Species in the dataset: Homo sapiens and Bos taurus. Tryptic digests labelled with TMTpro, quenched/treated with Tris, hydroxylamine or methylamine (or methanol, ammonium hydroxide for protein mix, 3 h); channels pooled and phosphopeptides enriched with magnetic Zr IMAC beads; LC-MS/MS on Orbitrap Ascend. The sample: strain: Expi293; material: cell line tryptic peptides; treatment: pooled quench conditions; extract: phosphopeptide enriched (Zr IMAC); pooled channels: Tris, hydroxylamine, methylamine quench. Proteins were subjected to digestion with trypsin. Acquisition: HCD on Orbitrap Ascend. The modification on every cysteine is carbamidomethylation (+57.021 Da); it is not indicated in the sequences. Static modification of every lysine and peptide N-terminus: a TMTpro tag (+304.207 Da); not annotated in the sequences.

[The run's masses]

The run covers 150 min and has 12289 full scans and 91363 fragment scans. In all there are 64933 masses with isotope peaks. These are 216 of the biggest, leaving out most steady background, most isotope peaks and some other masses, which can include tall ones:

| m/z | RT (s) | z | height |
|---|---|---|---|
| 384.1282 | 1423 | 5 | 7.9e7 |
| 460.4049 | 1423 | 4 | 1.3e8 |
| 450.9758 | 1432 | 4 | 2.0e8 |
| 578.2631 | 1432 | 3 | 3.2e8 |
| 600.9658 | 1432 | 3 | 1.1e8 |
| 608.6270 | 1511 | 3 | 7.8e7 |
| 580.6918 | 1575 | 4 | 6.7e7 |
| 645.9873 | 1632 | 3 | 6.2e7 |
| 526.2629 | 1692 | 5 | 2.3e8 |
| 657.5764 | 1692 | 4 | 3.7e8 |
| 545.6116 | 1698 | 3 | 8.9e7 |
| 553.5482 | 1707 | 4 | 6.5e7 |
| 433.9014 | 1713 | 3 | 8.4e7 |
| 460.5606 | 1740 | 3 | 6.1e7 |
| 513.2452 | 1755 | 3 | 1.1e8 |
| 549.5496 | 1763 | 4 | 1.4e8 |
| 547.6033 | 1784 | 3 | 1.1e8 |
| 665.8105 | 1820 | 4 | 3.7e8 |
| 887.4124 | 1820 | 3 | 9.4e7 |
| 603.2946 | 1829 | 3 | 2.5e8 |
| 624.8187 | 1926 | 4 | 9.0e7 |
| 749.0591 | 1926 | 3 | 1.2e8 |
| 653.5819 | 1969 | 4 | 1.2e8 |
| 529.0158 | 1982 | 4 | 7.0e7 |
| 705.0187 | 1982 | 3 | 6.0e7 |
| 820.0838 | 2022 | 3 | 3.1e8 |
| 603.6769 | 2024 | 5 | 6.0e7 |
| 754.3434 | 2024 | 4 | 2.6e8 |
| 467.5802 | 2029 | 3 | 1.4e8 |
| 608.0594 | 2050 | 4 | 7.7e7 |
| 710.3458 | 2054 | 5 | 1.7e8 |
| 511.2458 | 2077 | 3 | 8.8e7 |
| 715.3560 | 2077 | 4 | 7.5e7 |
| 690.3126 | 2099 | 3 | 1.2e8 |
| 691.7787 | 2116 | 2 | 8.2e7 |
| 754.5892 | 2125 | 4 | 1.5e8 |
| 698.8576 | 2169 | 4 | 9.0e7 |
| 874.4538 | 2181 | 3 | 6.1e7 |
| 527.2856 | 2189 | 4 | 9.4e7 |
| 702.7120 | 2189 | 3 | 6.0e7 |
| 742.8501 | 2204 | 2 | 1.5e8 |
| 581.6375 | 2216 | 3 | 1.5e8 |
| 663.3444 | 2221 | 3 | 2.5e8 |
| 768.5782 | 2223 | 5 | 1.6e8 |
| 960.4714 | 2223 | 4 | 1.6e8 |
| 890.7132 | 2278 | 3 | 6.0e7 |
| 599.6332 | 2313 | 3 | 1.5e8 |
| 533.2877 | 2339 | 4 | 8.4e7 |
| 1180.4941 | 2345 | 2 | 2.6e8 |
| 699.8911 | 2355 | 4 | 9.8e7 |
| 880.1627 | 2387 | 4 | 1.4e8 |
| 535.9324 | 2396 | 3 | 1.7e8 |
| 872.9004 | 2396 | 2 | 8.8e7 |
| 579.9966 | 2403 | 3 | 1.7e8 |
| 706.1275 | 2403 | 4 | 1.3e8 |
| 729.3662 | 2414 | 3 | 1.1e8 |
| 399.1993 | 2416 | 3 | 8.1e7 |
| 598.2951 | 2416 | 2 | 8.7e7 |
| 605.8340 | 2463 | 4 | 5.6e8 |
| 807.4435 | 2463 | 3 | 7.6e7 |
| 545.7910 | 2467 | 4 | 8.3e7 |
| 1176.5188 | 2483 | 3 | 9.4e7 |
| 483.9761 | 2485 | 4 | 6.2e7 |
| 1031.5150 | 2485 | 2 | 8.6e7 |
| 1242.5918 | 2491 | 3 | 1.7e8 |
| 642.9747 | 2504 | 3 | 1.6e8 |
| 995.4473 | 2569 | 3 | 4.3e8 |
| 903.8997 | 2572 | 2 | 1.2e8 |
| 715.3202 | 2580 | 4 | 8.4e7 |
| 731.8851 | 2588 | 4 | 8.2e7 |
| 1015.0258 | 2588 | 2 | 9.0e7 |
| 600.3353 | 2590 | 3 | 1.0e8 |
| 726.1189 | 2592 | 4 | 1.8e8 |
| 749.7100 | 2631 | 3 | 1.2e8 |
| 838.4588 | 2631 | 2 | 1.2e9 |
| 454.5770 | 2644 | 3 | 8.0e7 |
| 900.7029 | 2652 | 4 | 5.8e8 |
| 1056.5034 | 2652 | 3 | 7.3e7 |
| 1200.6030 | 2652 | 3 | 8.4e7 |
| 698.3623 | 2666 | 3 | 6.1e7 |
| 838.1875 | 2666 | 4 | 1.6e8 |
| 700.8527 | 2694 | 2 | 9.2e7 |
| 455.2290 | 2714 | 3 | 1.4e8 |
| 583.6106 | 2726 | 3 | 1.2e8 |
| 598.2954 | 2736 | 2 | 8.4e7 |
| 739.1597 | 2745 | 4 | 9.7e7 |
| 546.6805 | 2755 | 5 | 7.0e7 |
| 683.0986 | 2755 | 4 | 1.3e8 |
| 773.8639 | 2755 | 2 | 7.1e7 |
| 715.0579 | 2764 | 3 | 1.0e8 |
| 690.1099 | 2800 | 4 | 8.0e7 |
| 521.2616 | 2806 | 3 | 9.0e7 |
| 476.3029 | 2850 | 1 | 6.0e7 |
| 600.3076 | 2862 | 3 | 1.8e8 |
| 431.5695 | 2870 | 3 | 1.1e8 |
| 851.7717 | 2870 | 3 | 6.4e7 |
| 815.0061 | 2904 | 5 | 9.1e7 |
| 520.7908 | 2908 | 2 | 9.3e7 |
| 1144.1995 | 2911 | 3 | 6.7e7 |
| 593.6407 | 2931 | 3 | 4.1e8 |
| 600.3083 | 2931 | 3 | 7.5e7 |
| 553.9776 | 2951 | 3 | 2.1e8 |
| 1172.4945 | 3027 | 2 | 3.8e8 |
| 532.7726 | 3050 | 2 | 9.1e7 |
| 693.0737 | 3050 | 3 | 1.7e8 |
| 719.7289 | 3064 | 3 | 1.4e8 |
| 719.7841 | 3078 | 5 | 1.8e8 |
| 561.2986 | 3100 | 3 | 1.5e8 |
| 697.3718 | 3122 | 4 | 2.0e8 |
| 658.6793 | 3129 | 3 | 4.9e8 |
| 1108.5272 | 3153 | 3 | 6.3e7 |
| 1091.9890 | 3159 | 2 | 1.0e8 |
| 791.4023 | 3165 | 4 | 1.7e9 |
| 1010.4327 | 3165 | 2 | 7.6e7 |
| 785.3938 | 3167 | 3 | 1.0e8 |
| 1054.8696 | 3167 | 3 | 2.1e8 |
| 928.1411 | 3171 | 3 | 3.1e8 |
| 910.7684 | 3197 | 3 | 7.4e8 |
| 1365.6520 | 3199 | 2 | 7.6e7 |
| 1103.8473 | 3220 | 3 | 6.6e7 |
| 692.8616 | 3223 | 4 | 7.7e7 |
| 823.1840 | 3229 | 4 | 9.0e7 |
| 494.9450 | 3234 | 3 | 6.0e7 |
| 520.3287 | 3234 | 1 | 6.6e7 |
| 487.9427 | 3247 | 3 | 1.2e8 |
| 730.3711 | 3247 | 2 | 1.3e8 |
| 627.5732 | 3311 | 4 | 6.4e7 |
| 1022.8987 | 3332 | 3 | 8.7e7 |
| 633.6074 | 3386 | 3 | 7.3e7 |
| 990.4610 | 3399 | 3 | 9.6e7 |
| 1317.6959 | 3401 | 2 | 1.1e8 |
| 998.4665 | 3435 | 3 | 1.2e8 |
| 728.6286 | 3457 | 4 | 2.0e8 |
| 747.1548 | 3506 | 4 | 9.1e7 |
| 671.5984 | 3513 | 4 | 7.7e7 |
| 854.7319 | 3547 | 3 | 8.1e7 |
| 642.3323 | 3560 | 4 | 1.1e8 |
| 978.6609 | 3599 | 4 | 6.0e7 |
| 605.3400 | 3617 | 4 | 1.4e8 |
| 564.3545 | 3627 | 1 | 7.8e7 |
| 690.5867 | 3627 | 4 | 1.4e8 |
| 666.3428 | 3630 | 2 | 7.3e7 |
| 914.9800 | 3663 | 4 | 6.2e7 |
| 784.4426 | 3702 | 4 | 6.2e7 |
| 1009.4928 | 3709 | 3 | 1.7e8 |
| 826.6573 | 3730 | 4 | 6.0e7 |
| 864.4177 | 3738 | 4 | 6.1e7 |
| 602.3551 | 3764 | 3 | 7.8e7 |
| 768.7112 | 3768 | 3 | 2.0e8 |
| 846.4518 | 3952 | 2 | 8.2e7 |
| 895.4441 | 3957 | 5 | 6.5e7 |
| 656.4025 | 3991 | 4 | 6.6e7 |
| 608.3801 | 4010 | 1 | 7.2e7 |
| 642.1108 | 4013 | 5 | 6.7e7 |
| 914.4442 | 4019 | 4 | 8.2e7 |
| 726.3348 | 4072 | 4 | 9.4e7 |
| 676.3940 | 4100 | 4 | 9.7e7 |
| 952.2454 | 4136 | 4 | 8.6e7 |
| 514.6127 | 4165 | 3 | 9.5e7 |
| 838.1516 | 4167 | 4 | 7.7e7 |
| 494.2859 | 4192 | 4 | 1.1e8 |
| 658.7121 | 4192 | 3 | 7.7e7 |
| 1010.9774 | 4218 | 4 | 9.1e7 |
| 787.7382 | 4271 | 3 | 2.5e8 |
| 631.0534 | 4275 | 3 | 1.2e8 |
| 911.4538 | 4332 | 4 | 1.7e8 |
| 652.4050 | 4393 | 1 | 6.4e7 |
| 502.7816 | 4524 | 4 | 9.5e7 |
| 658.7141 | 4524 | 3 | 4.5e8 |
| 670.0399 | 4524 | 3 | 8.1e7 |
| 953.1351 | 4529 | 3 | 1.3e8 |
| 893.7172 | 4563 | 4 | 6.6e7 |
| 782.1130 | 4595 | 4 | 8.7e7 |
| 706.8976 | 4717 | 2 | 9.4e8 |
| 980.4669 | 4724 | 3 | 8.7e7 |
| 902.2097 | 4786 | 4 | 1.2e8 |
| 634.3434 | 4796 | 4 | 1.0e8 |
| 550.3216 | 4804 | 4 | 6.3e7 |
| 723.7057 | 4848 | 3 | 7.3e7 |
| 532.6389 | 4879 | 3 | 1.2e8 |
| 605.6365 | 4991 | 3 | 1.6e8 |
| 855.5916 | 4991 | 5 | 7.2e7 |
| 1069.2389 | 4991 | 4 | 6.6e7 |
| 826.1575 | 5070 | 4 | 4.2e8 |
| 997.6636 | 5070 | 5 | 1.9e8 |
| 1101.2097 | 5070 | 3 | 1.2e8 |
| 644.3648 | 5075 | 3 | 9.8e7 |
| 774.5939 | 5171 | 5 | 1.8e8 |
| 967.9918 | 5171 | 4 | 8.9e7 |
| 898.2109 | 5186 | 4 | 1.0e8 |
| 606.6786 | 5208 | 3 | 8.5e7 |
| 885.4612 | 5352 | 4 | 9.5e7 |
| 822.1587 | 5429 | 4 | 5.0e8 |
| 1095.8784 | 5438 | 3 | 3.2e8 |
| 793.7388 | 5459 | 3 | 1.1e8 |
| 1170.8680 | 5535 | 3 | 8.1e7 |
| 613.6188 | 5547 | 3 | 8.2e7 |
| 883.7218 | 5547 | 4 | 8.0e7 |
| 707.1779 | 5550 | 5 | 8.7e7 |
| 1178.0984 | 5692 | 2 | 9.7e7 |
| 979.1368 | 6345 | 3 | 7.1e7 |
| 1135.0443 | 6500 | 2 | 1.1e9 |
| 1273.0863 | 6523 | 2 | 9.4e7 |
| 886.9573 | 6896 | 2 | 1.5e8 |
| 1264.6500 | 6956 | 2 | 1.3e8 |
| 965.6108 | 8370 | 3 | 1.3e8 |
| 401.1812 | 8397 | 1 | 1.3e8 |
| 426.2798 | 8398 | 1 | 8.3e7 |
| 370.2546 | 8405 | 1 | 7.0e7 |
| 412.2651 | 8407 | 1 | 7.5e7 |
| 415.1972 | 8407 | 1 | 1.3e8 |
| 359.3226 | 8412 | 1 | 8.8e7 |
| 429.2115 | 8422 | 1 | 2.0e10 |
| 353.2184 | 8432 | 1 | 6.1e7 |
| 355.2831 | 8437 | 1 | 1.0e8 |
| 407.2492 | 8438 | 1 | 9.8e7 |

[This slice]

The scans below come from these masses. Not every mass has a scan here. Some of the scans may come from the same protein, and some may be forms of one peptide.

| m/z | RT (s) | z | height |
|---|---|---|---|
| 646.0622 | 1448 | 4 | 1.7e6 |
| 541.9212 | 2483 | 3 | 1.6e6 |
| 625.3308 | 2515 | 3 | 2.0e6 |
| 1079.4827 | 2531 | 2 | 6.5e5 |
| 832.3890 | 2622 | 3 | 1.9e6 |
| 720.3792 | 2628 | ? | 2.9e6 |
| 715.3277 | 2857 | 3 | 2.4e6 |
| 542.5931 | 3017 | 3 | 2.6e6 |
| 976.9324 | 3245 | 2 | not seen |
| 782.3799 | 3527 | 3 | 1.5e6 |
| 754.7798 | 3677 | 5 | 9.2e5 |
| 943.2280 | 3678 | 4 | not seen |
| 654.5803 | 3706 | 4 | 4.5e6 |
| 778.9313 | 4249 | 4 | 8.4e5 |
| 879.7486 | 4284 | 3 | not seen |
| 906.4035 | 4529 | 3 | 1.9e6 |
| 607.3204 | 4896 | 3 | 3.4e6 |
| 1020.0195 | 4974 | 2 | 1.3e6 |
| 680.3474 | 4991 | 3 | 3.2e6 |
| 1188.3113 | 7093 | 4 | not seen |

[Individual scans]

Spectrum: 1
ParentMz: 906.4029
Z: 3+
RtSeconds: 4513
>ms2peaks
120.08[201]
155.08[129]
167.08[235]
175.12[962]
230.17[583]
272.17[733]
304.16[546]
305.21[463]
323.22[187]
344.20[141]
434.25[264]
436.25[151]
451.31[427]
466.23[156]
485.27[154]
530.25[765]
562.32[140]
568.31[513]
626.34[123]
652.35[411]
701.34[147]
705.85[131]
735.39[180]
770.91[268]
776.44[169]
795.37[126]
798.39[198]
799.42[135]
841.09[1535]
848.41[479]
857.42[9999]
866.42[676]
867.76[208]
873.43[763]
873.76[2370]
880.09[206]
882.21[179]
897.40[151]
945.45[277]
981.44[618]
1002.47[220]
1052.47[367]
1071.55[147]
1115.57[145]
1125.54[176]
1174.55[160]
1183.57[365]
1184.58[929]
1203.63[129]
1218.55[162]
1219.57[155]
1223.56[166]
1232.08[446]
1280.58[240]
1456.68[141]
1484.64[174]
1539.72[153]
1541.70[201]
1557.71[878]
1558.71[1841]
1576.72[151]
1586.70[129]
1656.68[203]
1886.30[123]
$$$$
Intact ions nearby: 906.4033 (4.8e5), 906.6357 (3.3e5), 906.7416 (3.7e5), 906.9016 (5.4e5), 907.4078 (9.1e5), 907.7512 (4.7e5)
Assignments: 175.12 (y1), 272.17 (y2), 485.27 (y8 2+), 701.34 (y12 2+), 436.25 (b1), 866.42 (b5), 981.44 (b6), 1052.47 (b7), 568.31 (y10-H3PO4 2+), 652.35 (y12-H3PO4 2+), 848.41 (b5-H2O), 1218.55 (b9-H3PO4), 305.21 (intact tag)
Candidate: METEADAPS[+79.9663]PAPS[+79.9663]LGERLEPR - 90%
Source protein: Chromodomain-helicase-DNA-binding protein 3 (CHD3, Q12873)

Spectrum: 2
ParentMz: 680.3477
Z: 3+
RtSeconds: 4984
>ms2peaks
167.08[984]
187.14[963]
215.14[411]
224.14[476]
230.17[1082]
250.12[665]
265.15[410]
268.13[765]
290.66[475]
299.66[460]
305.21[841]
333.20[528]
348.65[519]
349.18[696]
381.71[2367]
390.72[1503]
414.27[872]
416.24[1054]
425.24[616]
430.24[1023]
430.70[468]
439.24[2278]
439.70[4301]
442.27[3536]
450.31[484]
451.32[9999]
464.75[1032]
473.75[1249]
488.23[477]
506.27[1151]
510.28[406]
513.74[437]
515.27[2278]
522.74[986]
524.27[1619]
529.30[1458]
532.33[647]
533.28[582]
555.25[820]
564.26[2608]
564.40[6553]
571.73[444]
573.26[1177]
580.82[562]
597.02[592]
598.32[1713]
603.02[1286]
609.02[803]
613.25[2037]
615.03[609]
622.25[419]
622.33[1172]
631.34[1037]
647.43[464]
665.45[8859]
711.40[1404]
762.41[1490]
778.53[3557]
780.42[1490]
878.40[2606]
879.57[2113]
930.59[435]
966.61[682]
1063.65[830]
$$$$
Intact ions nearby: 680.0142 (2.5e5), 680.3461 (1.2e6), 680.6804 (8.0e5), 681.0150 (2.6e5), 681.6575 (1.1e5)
Assignments: 451.32 (y1), 564.40 (y2), 665.45 (y3), 778.53 (y4), 879.57 (y5), 966.61 (y6), 1063.65 (y7), 532.33 (y7 2+), 442.27 (b1), 529.30 (b2), 265.15 (b2 2+), 348.65 (b3 2+), 647.43 (y3-H2O), 598.32 (b3-H3PO4), 299.66 (b3-H3PO4 2+), 711.40 (b4-H3PO4), 878.40 (b5-H3PO4), 439.70 (b5-H3PO4 2+), 488.23 (b6-H3PO4 2+), 571.73 (b7-H2O 2+), 622.25 (b8-H2O 2+), 414.27 (a1), 187.14 (internal TL-CO), 215.14 (internal TL), 305.21 (intact tag)
Candidate: HSS[+79.9663]IS[+79.9663]PSTLTLK - 98%
Source protein: Cyclin-dependent kinase 13 (CDK13, Q14004)

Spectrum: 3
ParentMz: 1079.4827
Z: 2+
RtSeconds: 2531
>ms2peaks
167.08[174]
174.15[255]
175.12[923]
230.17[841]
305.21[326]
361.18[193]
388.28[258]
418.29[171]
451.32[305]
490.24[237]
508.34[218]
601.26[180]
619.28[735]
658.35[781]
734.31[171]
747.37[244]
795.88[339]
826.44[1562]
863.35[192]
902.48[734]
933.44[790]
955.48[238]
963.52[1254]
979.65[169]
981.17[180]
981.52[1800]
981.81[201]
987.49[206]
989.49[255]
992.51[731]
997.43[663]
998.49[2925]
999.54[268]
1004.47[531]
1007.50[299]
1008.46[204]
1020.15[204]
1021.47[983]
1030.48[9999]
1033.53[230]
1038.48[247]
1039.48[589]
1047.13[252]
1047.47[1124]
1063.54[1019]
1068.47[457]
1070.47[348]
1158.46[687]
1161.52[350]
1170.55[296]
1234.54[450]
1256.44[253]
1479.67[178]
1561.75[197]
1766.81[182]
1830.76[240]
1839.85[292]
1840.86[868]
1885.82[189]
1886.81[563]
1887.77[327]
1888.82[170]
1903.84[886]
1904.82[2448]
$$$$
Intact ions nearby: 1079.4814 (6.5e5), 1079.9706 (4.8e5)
Assignments: 175.12 (y1), 361.18 (y3), 658.35 (y6), 826.44 (y8), 1161.52 (y11), 997.43 (b6), 1068.47 (b7), 992.51 (y10-H3PO4), 1063.54 (y11-H3PO4), 747.37 (b4-CH4SO), 933.44 (b6-CH4SO), 1004.47 (b7-CH4SO), 1234.54 (b9-H3PO4), 1047.47 (prec-CH4SO 2+), 1070.47 (prec-H2O 2+), 305.21 (intact tag)
Candidate: M[+15.9949]ETEADAPS[+79.9663]PAPSLGER - 90%
Source protein: Chromodomain-helicase-DNA-binding protein 3 (CHD3, Q12873)

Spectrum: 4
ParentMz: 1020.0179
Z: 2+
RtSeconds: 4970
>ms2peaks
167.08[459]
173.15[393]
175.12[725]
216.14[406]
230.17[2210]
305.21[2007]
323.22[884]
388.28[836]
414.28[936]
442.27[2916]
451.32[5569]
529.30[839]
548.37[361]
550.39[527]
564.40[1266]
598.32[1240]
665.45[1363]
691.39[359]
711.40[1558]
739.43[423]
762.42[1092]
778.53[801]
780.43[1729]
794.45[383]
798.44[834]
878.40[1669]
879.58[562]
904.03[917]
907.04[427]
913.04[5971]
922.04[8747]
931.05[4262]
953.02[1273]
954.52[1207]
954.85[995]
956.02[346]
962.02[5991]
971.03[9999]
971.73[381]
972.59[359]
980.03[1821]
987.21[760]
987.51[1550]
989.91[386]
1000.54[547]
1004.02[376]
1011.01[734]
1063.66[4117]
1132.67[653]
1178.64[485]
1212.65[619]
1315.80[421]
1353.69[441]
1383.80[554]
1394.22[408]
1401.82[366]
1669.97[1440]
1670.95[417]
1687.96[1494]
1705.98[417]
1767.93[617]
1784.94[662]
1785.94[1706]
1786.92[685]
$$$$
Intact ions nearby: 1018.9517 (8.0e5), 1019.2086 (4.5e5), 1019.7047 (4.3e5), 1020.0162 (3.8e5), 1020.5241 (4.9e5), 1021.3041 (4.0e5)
The same neutral mass as scan 2, at another charge and at about the same time. The peaks in common include that scan's b1, b2, y1, y2, y3, y4, y5 and y7.
Assignments: 451.32 (y1), 564.40 (y2), 665.45 (y3), 778.53 (y4), 879.58 (y5), 1063.66 (y7), 442.27 (b1), 529.30 (b2), 1212.65 (y8-H2O), 598.32 (b3-H3PO4), 711.40 (b4-H3PO4), 878.40 (b5-H3PO4), 414.28 (a1), 971.03 (prec-H3PO4 2+), 1011.01 (prec-H2O 2+), 305.21 (intact tag)
Candidate: HSS[+79.9663]IS[+79.9663]PSTLTLK - 95%
Source protein: Cyclin-dependent kinase 13 (CDK13, Q14004)

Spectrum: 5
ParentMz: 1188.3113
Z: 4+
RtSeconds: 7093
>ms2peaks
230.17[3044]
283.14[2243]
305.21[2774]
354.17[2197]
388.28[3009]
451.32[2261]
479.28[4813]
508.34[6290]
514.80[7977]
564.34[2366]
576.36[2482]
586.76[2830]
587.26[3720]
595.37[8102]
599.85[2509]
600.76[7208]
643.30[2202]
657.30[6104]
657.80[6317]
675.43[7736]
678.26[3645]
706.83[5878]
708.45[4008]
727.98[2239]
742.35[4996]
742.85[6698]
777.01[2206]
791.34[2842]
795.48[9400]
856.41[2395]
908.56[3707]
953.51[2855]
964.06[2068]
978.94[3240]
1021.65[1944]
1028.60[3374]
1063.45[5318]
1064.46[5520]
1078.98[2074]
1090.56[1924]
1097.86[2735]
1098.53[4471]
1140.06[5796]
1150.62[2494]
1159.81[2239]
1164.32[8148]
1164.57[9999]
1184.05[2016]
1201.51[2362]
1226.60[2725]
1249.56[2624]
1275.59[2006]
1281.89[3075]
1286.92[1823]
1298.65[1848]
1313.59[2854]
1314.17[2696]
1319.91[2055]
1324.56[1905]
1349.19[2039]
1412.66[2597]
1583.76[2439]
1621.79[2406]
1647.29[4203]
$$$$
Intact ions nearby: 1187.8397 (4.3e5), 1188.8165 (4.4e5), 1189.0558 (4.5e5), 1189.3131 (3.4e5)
Assignments: 1313.59 (y11), 657.30 (y11 2+), 1412.66 (y12), 706.83 (y12 2+), 595.37 (b5 2+), 657.80 (y11 2+ isotope)
Candidate: HKVSEQRPGT[+79.9663]PGPPPPEGAQGDGCRGVAFNVMFS[+79.9663]APHI - 40%; else HKVS[+79.9663]EQRPGTPGPPPPEGAQGDGCRGVAFNVMFS[+79.9663]APHI - 10%
Same sequence; the site is what is uncertain.
Source protein: Cancer/testis antigen 2 (CTAG2, O75638), if the peptide is right

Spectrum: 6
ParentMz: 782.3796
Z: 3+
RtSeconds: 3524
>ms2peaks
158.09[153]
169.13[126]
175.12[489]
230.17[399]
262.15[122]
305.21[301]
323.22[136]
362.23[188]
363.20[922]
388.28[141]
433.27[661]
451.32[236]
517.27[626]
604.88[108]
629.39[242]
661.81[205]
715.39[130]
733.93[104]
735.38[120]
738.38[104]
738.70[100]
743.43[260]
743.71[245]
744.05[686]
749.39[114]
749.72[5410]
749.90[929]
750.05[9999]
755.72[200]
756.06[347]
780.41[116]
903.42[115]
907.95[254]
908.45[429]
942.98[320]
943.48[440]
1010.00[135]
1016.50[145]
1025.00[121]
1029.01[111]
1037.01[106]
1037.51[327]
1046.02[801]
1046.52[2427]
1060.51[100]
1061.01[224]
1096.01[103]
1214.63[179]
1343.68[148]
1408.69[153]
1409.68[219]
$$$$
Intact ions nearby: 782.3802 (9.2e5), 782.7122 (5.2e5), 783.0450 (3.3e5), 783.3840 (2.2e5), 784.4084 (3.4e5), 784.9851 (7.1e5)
Assignments: 175.12 (y1), 262.15 (y2), 363.20 (y3), 517.27 (y9 2+), 661.81 (y12 2+), 362.23 (b1), 433.27 (b2), 629.39 (b4), 743.43 (b5), 158.09 (y1-NH3), 903.42 (y8-NH3), 1016.50 (y9-NH3), 907.95 (y17-H3PO4 2+), 1214.63 (b10-H3PO4), 942.98 (b16-H3PO4 2+), 1037.01 (b18-H3PO4 2+), 749.72 (prec-H3PO4 3+), 305.21 (intact tag), 750.05 (prec-H3PO4 3+ isotope), 908.45 (y17-H3PO4 2+ isotope), 943.48 (b16-H3PO4 2+ isotope)
Candidate: GAPVNIS[+79.9663]SSDLTGRQDTSR - 90%; else GAPVNISS[+79.9663]SDLTGRQDTSR - 5%
Same sequence; the site is what is uncertain.
Source protein: Casein kinase I isoform delta (CSNK1D, P48730)

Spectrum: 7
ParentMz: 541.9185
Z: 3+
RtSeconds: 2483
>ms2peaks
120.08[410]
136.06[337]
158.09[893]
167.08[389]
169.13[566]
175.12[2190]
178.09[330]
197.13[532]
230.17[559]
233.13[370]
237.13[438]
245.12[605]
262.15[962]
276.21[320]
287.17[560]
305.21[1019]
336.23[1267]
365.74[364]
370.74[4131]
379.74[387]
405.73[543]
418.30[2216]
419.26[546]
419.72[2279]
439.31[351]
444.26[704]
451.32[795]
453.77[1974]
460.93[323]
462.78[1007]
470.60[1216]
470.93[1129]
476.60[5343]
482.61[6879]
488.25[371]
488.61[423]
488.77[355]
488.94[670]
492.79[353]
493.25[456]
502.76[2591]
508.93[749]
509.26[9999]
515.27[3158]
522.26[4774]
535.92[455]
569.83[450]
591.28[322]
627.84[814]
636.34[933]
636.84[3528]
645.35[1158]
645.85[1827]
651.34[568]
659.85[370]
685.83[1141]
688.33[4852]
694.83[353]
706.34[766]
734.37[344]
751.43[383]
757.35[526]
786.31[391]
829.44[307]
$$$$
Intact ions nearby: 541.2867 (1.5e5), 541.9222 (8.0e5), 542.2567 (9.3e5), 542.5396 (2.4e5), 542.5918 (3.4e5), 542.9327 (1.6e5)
Assignments: 175.12 (y1), 262.15 (y2), 522.26 (y4), 786.31 (y6), 418.30 (b1), 336.23 (b3 2+), 419.72 (b4 2+), 158.09 (y1-NH3), 245.12 (y2-NH3), 591.28 (y5-H3PO4), 688.33 (y6-H3PO4), 370.74 (b4-H3PO4 2+), 419.26 (b5-H3PO4 2+), 502.76 (b6-H3PO4 2+), 509.26 (prec-H3PO4 3+), 535.92 (prec-H2O 3+), 305.21 (intact tag)
Candidate: LPRS[+79.9663]PS[+79.9663]PYSR - 99%
Source protein: Cyclin-dependent kinase 13 (CDK13, Q14004)

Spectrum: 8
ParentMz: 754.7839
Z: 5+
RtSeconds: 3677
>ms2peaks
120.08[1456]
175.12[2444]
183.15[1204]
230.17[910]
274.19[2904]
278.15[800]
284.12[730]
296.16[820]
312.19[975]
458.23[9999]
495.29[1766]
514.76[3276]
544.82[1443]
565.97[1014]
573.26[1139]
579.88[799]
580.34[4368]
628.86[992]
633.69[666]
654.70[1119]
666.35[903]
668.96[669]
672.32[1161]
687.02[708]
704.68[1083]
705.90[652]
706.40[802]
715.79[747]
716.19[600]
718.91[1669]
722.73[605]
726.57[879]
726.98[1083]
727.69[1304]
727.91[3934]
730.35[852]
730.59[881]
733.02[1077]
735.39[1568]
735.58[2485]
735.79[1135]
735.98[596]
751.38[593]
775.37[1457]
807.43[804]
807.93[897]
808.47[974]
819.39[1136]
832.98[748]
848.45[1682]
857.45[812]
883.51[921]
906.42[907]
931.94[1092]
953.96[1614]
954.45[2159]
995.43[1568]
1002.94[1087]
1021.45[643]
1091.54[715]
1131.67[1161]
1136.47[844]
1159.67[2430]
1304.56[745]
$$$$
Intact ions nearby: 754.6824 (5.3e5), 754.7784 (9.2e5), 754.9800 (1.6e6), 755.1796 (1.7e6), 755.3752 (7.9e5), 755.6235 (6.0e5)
Assignments: 175.12 (y1), 775.37 (y7), 514.76 (y9 2+), 1002.94 (y18 2+), 668.96 (y18 3+), 495.29 (b6 2+), 544.82 (b7 2+), 1159.67 (b8), 580.34 (b8 2+), 628.86 (b9 2+), 727.91 (b11 2+), 832.98 (b13 2+), 883.51 (b14 2+), 953.96 (y18-H3PO4 2+), 718.91 (b11-H2O 2+), 1131.67 (a8), 751.38 (prec-NH3 5+), 278.15 (internal PPT-H2O), 296.16 (internal PPT), 312.19 (internal TPL), 954.45 (y18-H3PO4 2+ isotope)
Candidate: LRGTQEVAPPTPLTPTSHTANTS[+79.9663]PRPVSGMER - 70%; else LRGTQEVAPPTPLTPTS[+79.9663]HTANTSPRPVSGMER - 10%
Same sequence; the site is what is uncertain.
Source protein: Casein kinase I isoform delta (CSNK1D, P48730), if the peptide is right

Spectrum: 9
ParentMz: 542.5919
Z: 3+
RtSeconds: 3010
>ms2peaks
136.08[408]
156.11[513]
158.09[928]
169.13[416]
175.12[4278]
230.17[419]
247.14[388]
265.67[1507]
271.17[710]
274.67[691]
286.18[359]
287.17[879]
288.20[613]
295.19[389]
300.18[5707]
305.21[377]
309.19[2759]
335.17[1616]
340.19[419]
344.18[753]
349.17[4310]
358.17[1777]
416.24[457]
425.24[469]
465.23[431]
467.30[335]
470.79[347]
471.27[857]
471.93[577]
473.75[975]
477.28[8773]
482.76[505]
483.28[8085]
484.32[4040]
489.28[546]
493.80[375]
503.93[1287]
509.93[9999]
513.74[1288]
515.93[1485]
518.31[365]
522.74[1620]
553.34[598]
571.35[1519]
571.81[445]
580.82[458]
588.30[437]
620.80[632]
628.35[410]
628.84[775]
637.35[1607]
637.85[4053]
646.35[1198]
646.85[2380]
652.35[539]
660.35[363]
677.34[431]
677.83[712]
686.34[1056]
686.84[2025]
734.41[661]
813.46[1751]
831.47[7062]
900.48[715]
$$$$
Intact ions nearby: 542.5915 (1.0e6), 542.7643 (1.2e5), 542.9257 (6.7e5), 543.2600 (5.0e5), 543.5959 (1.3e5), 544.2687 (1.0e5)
Assignments: 175.12 (y1), 288.20 (y2), 484.32 (y4), 571.35 (y5), 734.41 (y6), 831.47 (y7), 416.24 (y7 2+), 158.09 (y1-NH3), 271.17 (y2-NH3), 467.30 (y4-NH3), 553.34 (y5-H2O), 813.46 (y7-H2O), 900.48 (y8-H3PO4), 265.67 (b2-H3PO4 2+), 349.17 (b3-H3PO4 2+), 522.74 (b6-H3PO4 2+), 620.80 (b8-H3PO4 2+), 677.34 (b9-H3PO4 2+), 509.93 (prec-H3PO4 3+), 136.08 (Y immonium), 305.21 (intact tag), 677.83 (b9-H3PO4 2+ isotope)
Candidate: S[+79.9663]RS[+79.9663]PYSPVLR - 99%
Source protein: Cyclin-dependent kinase 13 (CDK13, Q14004)

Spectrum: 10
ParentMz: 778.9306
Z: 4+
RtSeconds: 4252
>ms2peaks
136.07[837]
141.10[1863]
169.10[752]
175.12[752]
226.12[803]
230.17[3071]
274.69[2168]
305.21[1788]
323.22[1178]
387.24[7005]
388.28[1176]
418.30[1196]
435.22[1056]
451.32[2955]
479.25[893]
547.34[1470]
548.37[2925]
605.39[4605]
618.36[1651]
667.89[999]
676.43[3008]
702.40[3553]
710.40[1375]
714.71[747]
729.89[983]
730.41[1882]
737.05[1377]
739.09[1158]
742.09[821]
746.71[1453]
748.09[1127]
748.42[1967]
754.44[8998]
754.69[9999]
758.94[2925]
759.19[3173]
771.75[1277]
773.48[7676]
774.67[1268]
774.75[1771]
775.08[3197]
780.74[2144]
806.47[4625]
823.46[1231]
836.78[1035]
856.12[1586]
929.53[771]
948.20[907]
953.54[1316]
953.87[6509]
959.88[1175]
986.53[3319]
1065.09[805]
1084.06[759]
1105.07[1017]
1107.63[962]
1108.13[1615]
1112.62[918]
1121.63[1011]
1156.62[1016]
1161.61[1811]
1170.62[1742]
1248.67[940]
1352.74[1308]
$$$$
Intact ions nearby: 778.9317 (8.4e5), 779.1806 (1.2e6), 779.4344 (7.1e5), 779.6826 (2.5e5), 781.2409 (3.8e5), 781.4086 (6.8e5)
Assignments: 451.32 (y1), 548.37 (y2), 274.69 (y2 2+), 605.39 (y3), 676.43 (y4), 773.48 (y5), 387.24 (y5 2+), 806.47 (y13 2+), 856.12 (y18 3+), 418.30 (b1), 547.34 (b2), 667.89 (b6 2+), 1170.62 (b15 2+), 780.74 (b15 3+), 836.78 (b17 3+), 702.40 (b7-H3PO4 2+), 1065.09 (b14-H3PO4 2+), 1105.07 (b14-H2O 2+), 1121.63 (b15-H3PO4 2+), 1161.61 (b15-H2O 2+), 754.44 (prec-H3PO4 4+), 774.67 (prec-NH3 4+), 141.10 (internal PA-CO), 169.10 (internal PA), 226.12 (internal PAG), 305.21 (intact tag), 754.69 (prec-H3PO4 4+ isotope)
Candidate: LEPKEES[+79.9663]PTRINGSIPAGPK - 99%
Source protein: NAD-dependent protein deacylase sirtuin-6 (SIRT6, Q8N6T7)

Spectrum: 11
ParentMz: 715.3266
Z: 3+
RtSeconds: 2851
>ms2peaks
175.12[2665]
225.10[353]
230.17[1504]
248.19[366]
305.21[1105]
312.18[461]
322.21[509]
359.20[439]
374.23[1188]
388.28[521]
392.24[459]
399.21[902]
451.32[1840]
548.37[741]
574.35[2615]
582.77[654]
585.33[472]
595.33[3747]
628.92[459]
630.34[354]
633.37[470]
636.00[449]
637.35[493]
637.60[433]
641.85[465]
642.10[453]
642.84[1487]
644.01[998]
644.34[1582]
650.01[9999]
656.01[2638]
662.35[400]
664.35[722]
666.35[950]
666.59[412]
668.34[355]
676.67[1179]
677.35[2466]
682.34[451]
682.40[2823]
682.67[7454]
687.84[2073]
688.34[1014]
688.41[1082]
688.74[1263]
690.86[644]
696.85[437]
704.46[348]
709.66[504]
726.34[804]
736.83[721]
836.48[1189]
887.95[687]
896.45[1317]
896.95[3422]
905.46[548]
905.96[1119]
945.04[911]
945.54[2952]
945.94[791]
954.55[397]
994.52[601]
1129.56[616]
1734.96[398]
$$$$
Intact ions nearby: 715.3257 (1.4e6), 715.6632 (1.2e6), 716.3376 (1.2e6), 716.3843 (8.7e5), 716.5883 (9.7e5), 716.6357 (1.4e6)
Assignments: 175.12 (y1), 312.18 (y2), 399.21 (y3), 595.33 (y5), 736.83 (y13 2+), 392.24 (b1), 664.35 (y6-H3PO4), 582.77 (y11-H3PO4 2+), 687.84 (y13-H3PO4 2+), 574.35 (b3-H3PO4), 585.33 (b9-H3PO4 2+), 642.84 (b10-H3PO4 2+), 726.34 (b11-H3PO4 2+), 682.67 (prec-H3PO4 3+), 709.66 (prec-NH3 3+), 305.21 (intact tag)
Candidate: SLS[+79.9663]PLGGRDDS[+79.9663]PVSHR - 98%
Source protein: Cyclin-dependent kinase 13 (CDK13, Q14004)

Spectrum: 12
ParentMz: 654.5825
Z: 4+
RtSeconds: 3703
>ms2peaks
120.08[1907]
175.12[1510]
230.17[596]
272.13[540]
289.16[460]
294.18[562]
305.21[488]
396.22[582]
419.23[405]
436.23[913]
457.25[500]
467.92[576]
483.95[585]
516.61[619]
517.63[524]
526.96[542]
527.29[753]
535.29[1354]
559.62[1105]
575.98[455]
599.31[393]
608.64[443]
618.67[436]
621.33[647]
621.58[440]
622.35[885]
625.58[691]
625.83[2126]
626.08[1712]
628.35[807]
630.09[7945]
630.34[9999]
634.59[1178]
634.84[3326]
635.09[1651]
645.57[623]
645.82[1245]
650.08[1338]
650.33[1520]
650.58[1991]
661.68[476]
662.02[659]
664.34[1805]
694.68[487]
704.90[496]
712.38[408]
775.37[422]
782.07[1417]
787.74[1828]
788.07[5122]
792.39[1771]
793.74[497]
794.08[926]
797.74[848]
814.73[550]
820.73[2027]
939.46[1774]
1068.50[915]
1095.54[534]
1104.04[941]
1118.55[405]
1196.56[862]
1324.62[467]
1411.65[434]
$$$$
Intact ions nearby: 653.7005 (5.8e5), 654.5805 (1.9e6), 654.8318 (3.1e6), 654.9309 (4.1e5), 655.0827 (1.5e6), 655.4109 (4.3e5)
Assignments: 175.12 (y1), 289.16 (y2), 436.23 (y3), 535.29 (y4), 664.34 (y5), 792.39 (y6), 939.46 (y7), 1068.50 (y8), 1196.56 (y9), 1324.62 (y10), 1411.65 (y11), 516.61 (b8 3+), 559.62 (b9 3+), 608.64 (b10 3+), 272.13 (y2-NH3), 775.37 (y6-NH3), 294.18 (b3-H3PO4 2+), 630.09 (prec-H3PO4 4+), 650.08 (prec-H2O 4+), 650.33 (prec-NH3 4+), 120.08 (F immonium), 305.21 (intact tag), 630.34 (prec-H3PO4 4+ isotope), 650.58 (prec-NH3 4+ isotope)
Candidate: RGS[+79.9663]KSSQQEFQEVFNR - 75%; else RGSKS[+79.9663]SQQEFQEVFNR - 20%
Same sequence; the site is what is uncertain.
Source protein: ATPase family gene 2 protein homolog B (AFG2B, Q9BVQ7)

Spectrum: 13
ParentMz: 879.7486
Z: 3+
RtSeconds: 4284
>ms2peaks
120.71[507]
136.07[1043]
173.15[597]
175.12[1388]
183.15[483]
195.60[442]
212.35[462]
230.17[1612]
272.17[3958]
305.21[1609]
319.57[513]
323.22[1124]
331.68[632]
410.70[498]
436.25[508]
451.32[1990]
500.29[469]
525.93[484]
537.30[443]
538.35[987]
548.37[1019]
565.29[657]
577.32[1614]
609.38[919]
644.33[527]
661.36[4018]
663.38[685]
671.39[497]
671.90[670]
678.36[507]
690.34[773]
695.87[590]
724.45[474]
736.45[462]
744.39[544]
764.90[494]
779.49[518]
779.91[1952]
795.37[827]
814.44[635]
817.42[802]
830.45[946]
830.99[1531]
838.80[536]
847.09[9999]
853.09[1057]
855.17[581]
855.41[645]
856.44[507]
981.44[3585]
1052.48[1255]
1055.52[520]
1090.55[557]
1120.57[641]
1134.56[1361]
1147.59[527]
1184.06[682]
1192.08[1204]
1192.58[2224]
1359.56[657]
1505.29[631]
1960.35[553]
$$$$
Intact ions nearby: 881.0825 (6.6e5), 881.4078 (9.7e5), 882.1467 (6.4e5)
Compared with scan 1, this peptide measures about 79.96 Da lighter. The peaks in common include scan 1's b1, b6, b7, y1 and y2. Shifted by that mass, divided by the ion's charge: that scan's y12 2+ to 661.36.
Assignments: 175.12 (y1), 272.17 (y2), 577.32 (y10 2+), 661.36 (y12 2+), 436.25 (b1), 565.29 (b2), 981.44 (b6), 1052.48 (b7), 695.87 (y13-H3PO4 2+), 744.39 (y14-H3PO4 2+), 779.91 (y15-H3PO4 2+), 1134.56 (b19-H3PO4 2+), 537.30 (a2), 847.09 (prec-H3PO4 3+), 305.21 (intact tag)
Candidate: METEADAPS[+79.9663]PAPSLGERLEPR - 90%
Source protein: Chromodomain-helicase-DNA-binding protein 3 (CHD3, Q12873)

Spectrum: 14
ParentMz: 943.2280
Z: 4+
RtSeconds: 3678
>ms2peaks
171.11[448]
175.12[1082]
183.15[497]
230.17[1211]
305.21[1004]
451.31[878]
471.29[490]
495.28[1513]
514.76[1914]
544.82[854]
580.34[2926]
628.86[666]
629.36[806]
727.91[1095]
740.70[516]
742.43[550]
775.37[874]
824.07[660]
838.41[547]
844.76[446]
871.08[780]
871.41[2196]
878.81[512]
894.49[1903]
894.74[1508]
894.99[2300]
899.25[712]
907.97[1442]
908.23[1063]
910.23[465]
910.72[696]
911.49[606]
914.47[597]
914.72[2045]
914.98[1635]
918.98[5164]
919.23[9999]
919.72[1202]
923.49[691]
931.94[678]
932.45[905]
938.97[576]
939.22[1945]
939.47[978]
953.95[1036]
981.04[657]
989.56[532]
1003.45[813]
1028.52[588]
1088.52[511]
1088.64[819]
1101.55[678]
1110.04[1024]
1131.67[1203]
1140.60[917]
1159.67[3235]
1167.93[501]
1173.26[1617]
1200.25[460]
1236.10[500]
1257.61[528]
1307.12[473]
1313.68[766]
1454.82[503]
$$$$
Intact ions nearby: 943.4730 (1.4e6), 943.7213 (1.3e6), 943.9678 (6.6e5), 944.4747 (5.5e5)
Assignments: 175.12 (y1), 775.37 (y7), 1028.52 (y9), 514.76 (y9 2+), 871.08 (y24 3+), 989.56 (b6), 495.28 (b6 2+), 1088.64 (b7), 544.82 (b7 2+), 1159.67 (b8), 580.34 (b8 2+), 628.86 (b9 2+), 1454.82 (b11), 727.91 (b11 2+), 953.95 (y18-H3PO4 2+), 1131.67 (a8), 938.97 (prec-NH3 4+), 305.21 (intact tag), 629.36 (b9 2+ isotope), 871.41 (y24 3+ isotope), 939.22 (prec-NH3 4+ isotope), 939.47 (prec-NH3 4+ 2nd isotope)
Candidate: LRGTQEVAPPTPLTPTSHTANTS[+79.9663]PRPVSGMER - 70%; else LRGTQEVAPPTPLTPTS[+79.9663]HTANTSPRPVSGMER - 5%; else LRGTQEVAPPTPLT[+79.9663]PTSHTANTSPRPVSGMER - 5%
Same sequence; the site is what is uncertain.
Source protein: Casein kinase I isoform delta (CSNK1D, P48730), if the peptide is right

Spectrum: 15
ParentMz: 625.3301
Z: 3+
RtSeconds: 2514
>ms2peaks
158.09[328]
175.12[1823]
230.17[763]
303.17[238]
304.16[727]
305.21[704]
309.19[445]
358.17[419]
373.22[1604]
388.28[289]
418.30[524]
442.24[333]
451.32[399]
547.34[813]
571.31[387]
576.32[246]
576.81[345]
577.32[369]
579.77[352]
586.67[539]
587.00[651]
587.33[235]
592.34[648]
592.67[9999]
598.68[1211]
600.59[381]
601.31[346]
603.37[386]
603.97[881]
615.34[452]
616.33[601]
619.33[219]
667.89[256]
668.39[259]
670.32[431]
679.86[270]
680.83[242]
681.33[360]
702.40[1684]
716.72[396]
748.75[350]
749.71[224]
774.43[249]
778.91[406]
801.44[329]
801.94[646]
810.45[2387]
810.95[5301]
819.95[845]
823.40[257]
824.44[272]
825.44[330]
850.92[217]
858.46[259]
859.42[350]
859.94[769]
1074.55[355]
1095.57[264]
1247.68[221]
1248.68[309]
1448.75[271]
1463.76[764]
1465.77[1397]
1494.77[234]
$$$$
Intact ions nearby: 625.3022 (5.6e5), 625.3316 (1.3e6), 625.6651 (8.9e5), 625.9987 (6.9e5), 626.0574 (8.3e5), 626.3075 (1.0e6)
Compared with scan 10, the neutral mass is about 1238.72 Da lighter. The peaks in common include scan 10's b1, b2 and b6 2+.
Assignments: 175.12 (y1), 373.22 (y3), 418.30 (b1), 547.34 (b2), 603.37 (b5 2+), 667.89 (b6 2+), 158.09 (y1-NH3), 442.24 (y4-H3PO4), 615.34 (y8-H3PO4 2+), 679.86 (y9-H3PO4 2+), 702.40 (b7-H3PO4 2+), 801.44 (b9-H3PO4 2+), 592.67 (prec-H3PO4 3+), 619.33 (prec-H2O 3+), 305.21 (intact tag), 668.39 (b6 2+ isotope)
Candidate: LEPKEES[+79.9663]PTR - 99%
Source protein: NAD-dependent protein deacylase sirtuin-6 (SIRT6, Q8N6T7)

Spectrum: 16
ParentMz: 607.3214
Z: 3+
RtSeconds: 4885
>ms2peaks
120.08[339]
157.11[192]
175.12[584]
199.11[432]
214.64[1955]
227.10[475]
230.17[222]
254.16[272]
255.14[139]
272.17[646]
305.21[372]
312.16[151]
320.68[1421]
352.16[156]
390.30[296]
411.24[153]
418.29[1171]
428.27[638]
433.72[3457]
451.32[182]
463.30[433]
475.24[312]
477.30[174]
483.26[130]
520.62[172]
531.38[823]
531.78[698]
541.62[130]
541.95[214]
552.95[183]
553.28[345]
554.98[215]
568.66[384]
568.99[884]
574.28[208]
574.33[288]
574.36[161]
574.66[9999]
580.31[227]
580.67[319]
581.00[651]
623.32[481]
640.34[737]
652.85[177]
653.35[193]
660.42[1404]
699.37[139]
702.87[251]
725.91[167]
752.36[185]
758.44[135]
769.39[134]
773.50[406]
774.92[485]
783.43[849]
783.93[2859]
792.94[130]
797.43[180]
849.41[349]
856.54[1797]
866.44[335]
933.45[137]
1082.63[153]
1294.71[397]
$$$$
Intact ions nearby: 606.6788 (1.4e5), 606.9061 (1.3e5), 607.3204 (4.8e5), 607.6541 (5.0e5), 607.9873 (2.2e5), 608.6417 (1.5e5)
Assignments: 175.12 (y1), 272.17 (y2), 428.27 (y3), 214.64 (y3 2+), 640.34 (y5), 320.68 (y5 2+), 769.39 (y6), 866.44 (y7), 433.72 (y7 2+), 418.29 (b1), 531.38 (b2), 660.42 (b3), 773.50 (b4), 157.11 (y1-H2O), 254.16 (y2-H2O), 255.14 (y2-NH3), 411.24 (y3-NH3), 623.32 (y5-NH3), 312.16 (y5-NH3 2+), 752.36 (y6-NH3), 849.41 (y7-NH3), 475.24 (y8-H3PO4 2+), 531.78 (y9-H3PO4 2+), 652.85 (y11-H3PO4 2+), 856.54 (b5-H3PO4), 1082.63 (b7-H3PO4), 1294.71 (b9-H3PO4), 725.91 (b10-H3PO4 2+), 390.30 (a1), 574.66 (prec-H3PO4 3+), 199.11 (internal PE-CO), 227.10 (internal PE), 305.21 (intact tag), 653.35 (y11-H3PO4 2+ isotope)
Candidate: ILELT[+79.9663]PEPDRPR - 50%; else LLELT[+79.9663]PEPDRPR - 50%
Leucine and isoleucine cannot be told apart here.
Source protein: Cyclin-dependent kinase 13 (CDK13, Q14004)

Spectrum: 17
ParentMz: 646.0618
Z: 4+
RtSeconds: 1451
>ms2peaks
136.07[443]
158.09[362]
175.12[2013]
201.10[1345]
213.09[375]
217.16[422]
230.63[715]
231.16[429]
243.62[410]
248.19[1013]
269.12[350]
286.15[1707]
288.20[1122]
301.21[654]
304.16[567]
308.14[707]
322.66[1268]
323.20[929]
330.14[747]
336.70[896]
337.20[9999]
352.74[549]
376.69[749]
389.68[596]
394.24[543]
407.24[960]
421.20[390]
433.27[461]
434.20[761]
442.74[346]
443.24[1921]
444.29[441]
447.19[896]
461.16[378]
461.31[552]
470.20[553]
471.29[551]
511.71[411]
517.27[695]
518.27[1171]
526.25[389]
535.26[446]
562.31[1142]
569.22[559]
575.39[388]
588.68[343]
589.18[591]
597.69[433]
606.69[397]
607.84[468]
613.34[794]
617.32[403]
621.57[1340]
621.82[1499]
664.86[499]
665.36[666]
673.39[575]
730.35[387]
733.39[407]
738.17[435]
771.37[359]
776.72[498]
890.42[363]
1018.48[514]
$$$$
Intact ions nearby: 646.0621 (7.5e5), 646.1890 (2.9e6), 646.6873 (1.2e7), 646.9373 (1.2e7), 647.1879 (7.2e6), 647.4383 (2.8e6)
Assignments: 175.12 (y1), 352.74 (y3 2+), 433.27 (b1), 562.31 (b2), 1018.48 (b6), 158.09 (y1-NH3), 471.29 (y6-H3PO4 2+), 607.84 (y9-H3PO4 2+), 664.86 (y10-H3PO4 2+), 733.39 (y11-H3PO4 2+), 621.57 (prec-H3PO4 4+), 621.82 (prec-H3PO4 4+ isotope), 665.36 (y10-H3PO4 2+ isotope)
Candidate: QEPCAQHNGSEPAS[+79.9663]PKR - 95%
Source protein: NAD-dependent protein deacylase sirtuin-6 (SIRT6, Q8N6T7)

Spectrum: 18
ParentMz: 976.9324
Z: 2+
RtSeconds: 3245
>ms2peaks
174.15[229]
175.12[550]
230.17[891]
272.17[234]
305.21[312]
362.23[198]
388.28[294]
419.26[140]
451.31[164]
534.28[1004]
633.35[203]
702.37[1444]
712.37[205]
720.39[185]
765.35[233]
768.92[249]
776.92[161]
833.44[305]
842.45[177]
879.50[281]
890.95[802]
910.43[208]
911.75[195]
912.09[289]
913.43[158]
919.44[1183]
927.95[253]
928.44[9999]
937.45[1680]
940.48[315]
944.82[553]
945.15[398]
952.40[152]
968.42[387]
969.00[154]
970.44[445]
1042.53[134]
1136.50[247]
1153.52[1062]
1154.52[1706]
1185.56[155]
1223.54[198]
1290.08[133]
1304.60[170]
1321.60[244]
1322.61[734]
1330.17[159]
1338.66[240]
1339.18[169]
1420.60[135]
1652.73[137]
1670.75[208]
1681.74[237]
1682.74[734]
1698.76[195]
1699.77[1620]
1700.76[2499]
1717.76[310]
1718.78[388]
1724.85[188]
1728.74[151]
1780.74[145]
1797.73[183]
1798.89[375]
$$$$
Assignments: 175.12 (y1), 1153.52 (y10), 362.23 (b1), 419.26 (b2), 534.28 (b3), 633.35 (b4), 1136.50 (y10-NH3), 1321.60 (y12-H3PO4), 702.37 (b5-H3PO4), 927.95 (prec-H3PO4 2+), 968.42 (prec-NH3 2+), 305.21 (intact tag)
Candidate: GGDVS[+79.9663]PSPYSSSSWR - 90%
Source protein: Cyclin-dependent kinase 13 (CDK13, Q14004)

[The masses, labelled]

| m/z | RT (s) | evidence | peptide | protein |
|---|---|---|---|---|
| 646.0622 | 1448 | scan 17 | QEPCAQHNGSEPAS[+79.9663]PKR | SIRT6 |
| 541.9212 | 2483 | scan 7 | LPRS[+79.9663]PS[+79.9663]PYSR | CDK13 |
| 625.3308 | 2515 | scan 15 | LEPKEES[+79.9663]PTR | SIRT6 |
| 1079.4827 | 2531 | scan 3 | M[+15.9949]ETEADAPS[+79.9663]PAPSLGER | CHD3 |
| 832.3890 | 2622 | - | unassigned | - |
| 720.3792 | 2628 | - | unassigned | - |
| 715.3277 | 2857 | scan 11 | SLS[+79.9663]PLGGRDDS[+79.9663]PVSHR | CDK13 |
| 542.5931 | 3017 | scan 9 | S[+79.9663]RS[+79.9663]PYSPVLR | CDK13 |
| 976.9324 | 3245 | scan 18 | GGDVS[+79.9663]PSPYSSSSWR | CDK13 |
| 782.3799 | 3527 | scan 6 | GAPVNIS[+79.9663]SSDLTGRQDTSR (site uncertain) | CSNK1D |
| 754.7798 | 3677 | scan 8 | LRGTQEVAPPTPLTPTSHTANTS[+79.9663]PRPVSGMER (uncertain) | CSNK1D, if the peptide is right |
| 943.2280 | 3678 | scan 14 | LRGTQEVAPPTPLTPTSHTANTS[+79.9663]PRPVSGMER (uncertain) | CSNK1D, if the peptide is right |
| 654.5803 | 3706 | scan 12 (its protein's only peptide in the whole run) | RGS[+79.9663]KSSQQEFQEVFNR (site uncertain) | AFG2B (rests on one peptide) |
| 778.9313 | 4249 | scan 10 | LEPKEES[+79.9663]PTRINGSIPAGPK | SIRT6 |
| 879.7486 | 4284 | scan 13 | METEADAPS[+79.9663]PAPSLGERLEPR | CHD3 |
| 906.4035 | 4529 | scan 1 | METEADAPS[+79.9663]PAPS[+79.9663]LGERLEPR | CHD3 |
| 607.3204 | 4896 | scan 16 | ILELT[+79.9663]PEPDRPR (I or L uncertain) | CDK13 |
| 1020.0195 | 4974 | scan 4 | HSS[+79.9663]IS[+79.9663]PSTLTLK | CDK13 |
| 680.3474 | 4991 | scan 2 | HSS[+79.9663]IS[+79.9663]PSTLTLK | CDK13 |
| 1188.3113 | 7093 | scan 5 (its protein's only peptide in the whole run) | HKVSEQRPGT[+79.9663]PGPPPPEGAQGDGCRGVAFNVMFS[+79.9663]APHI (only a guess) | CTAG2, if the peptide is right (rests on one peptide) |

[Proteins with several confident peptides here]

- Scans 1, 3 and 13: 2 peptides of Chromodomain-helicase-DNA-binding protein 3 (CHD3, Q12873). These scans cover residues 1593-1613 of its 2000 residues.
- Scans 2, 4, 7, 9, 11, 16 and 18: 6 peptides of Cyclin-dependent kinase 13 (CDK13, Q14004). These scans cover residues 315-330, 355-364, 379-393, 395-404, 435-446 and 1242-1253 of its 1512 residues.
- Scans 10, 15 and 17: 3 peptides of NAD-dependent protein deacylase sirtuin-6 (SIRT6, Q8N6T7). These scans cover residues 297-333 of its 355 residues.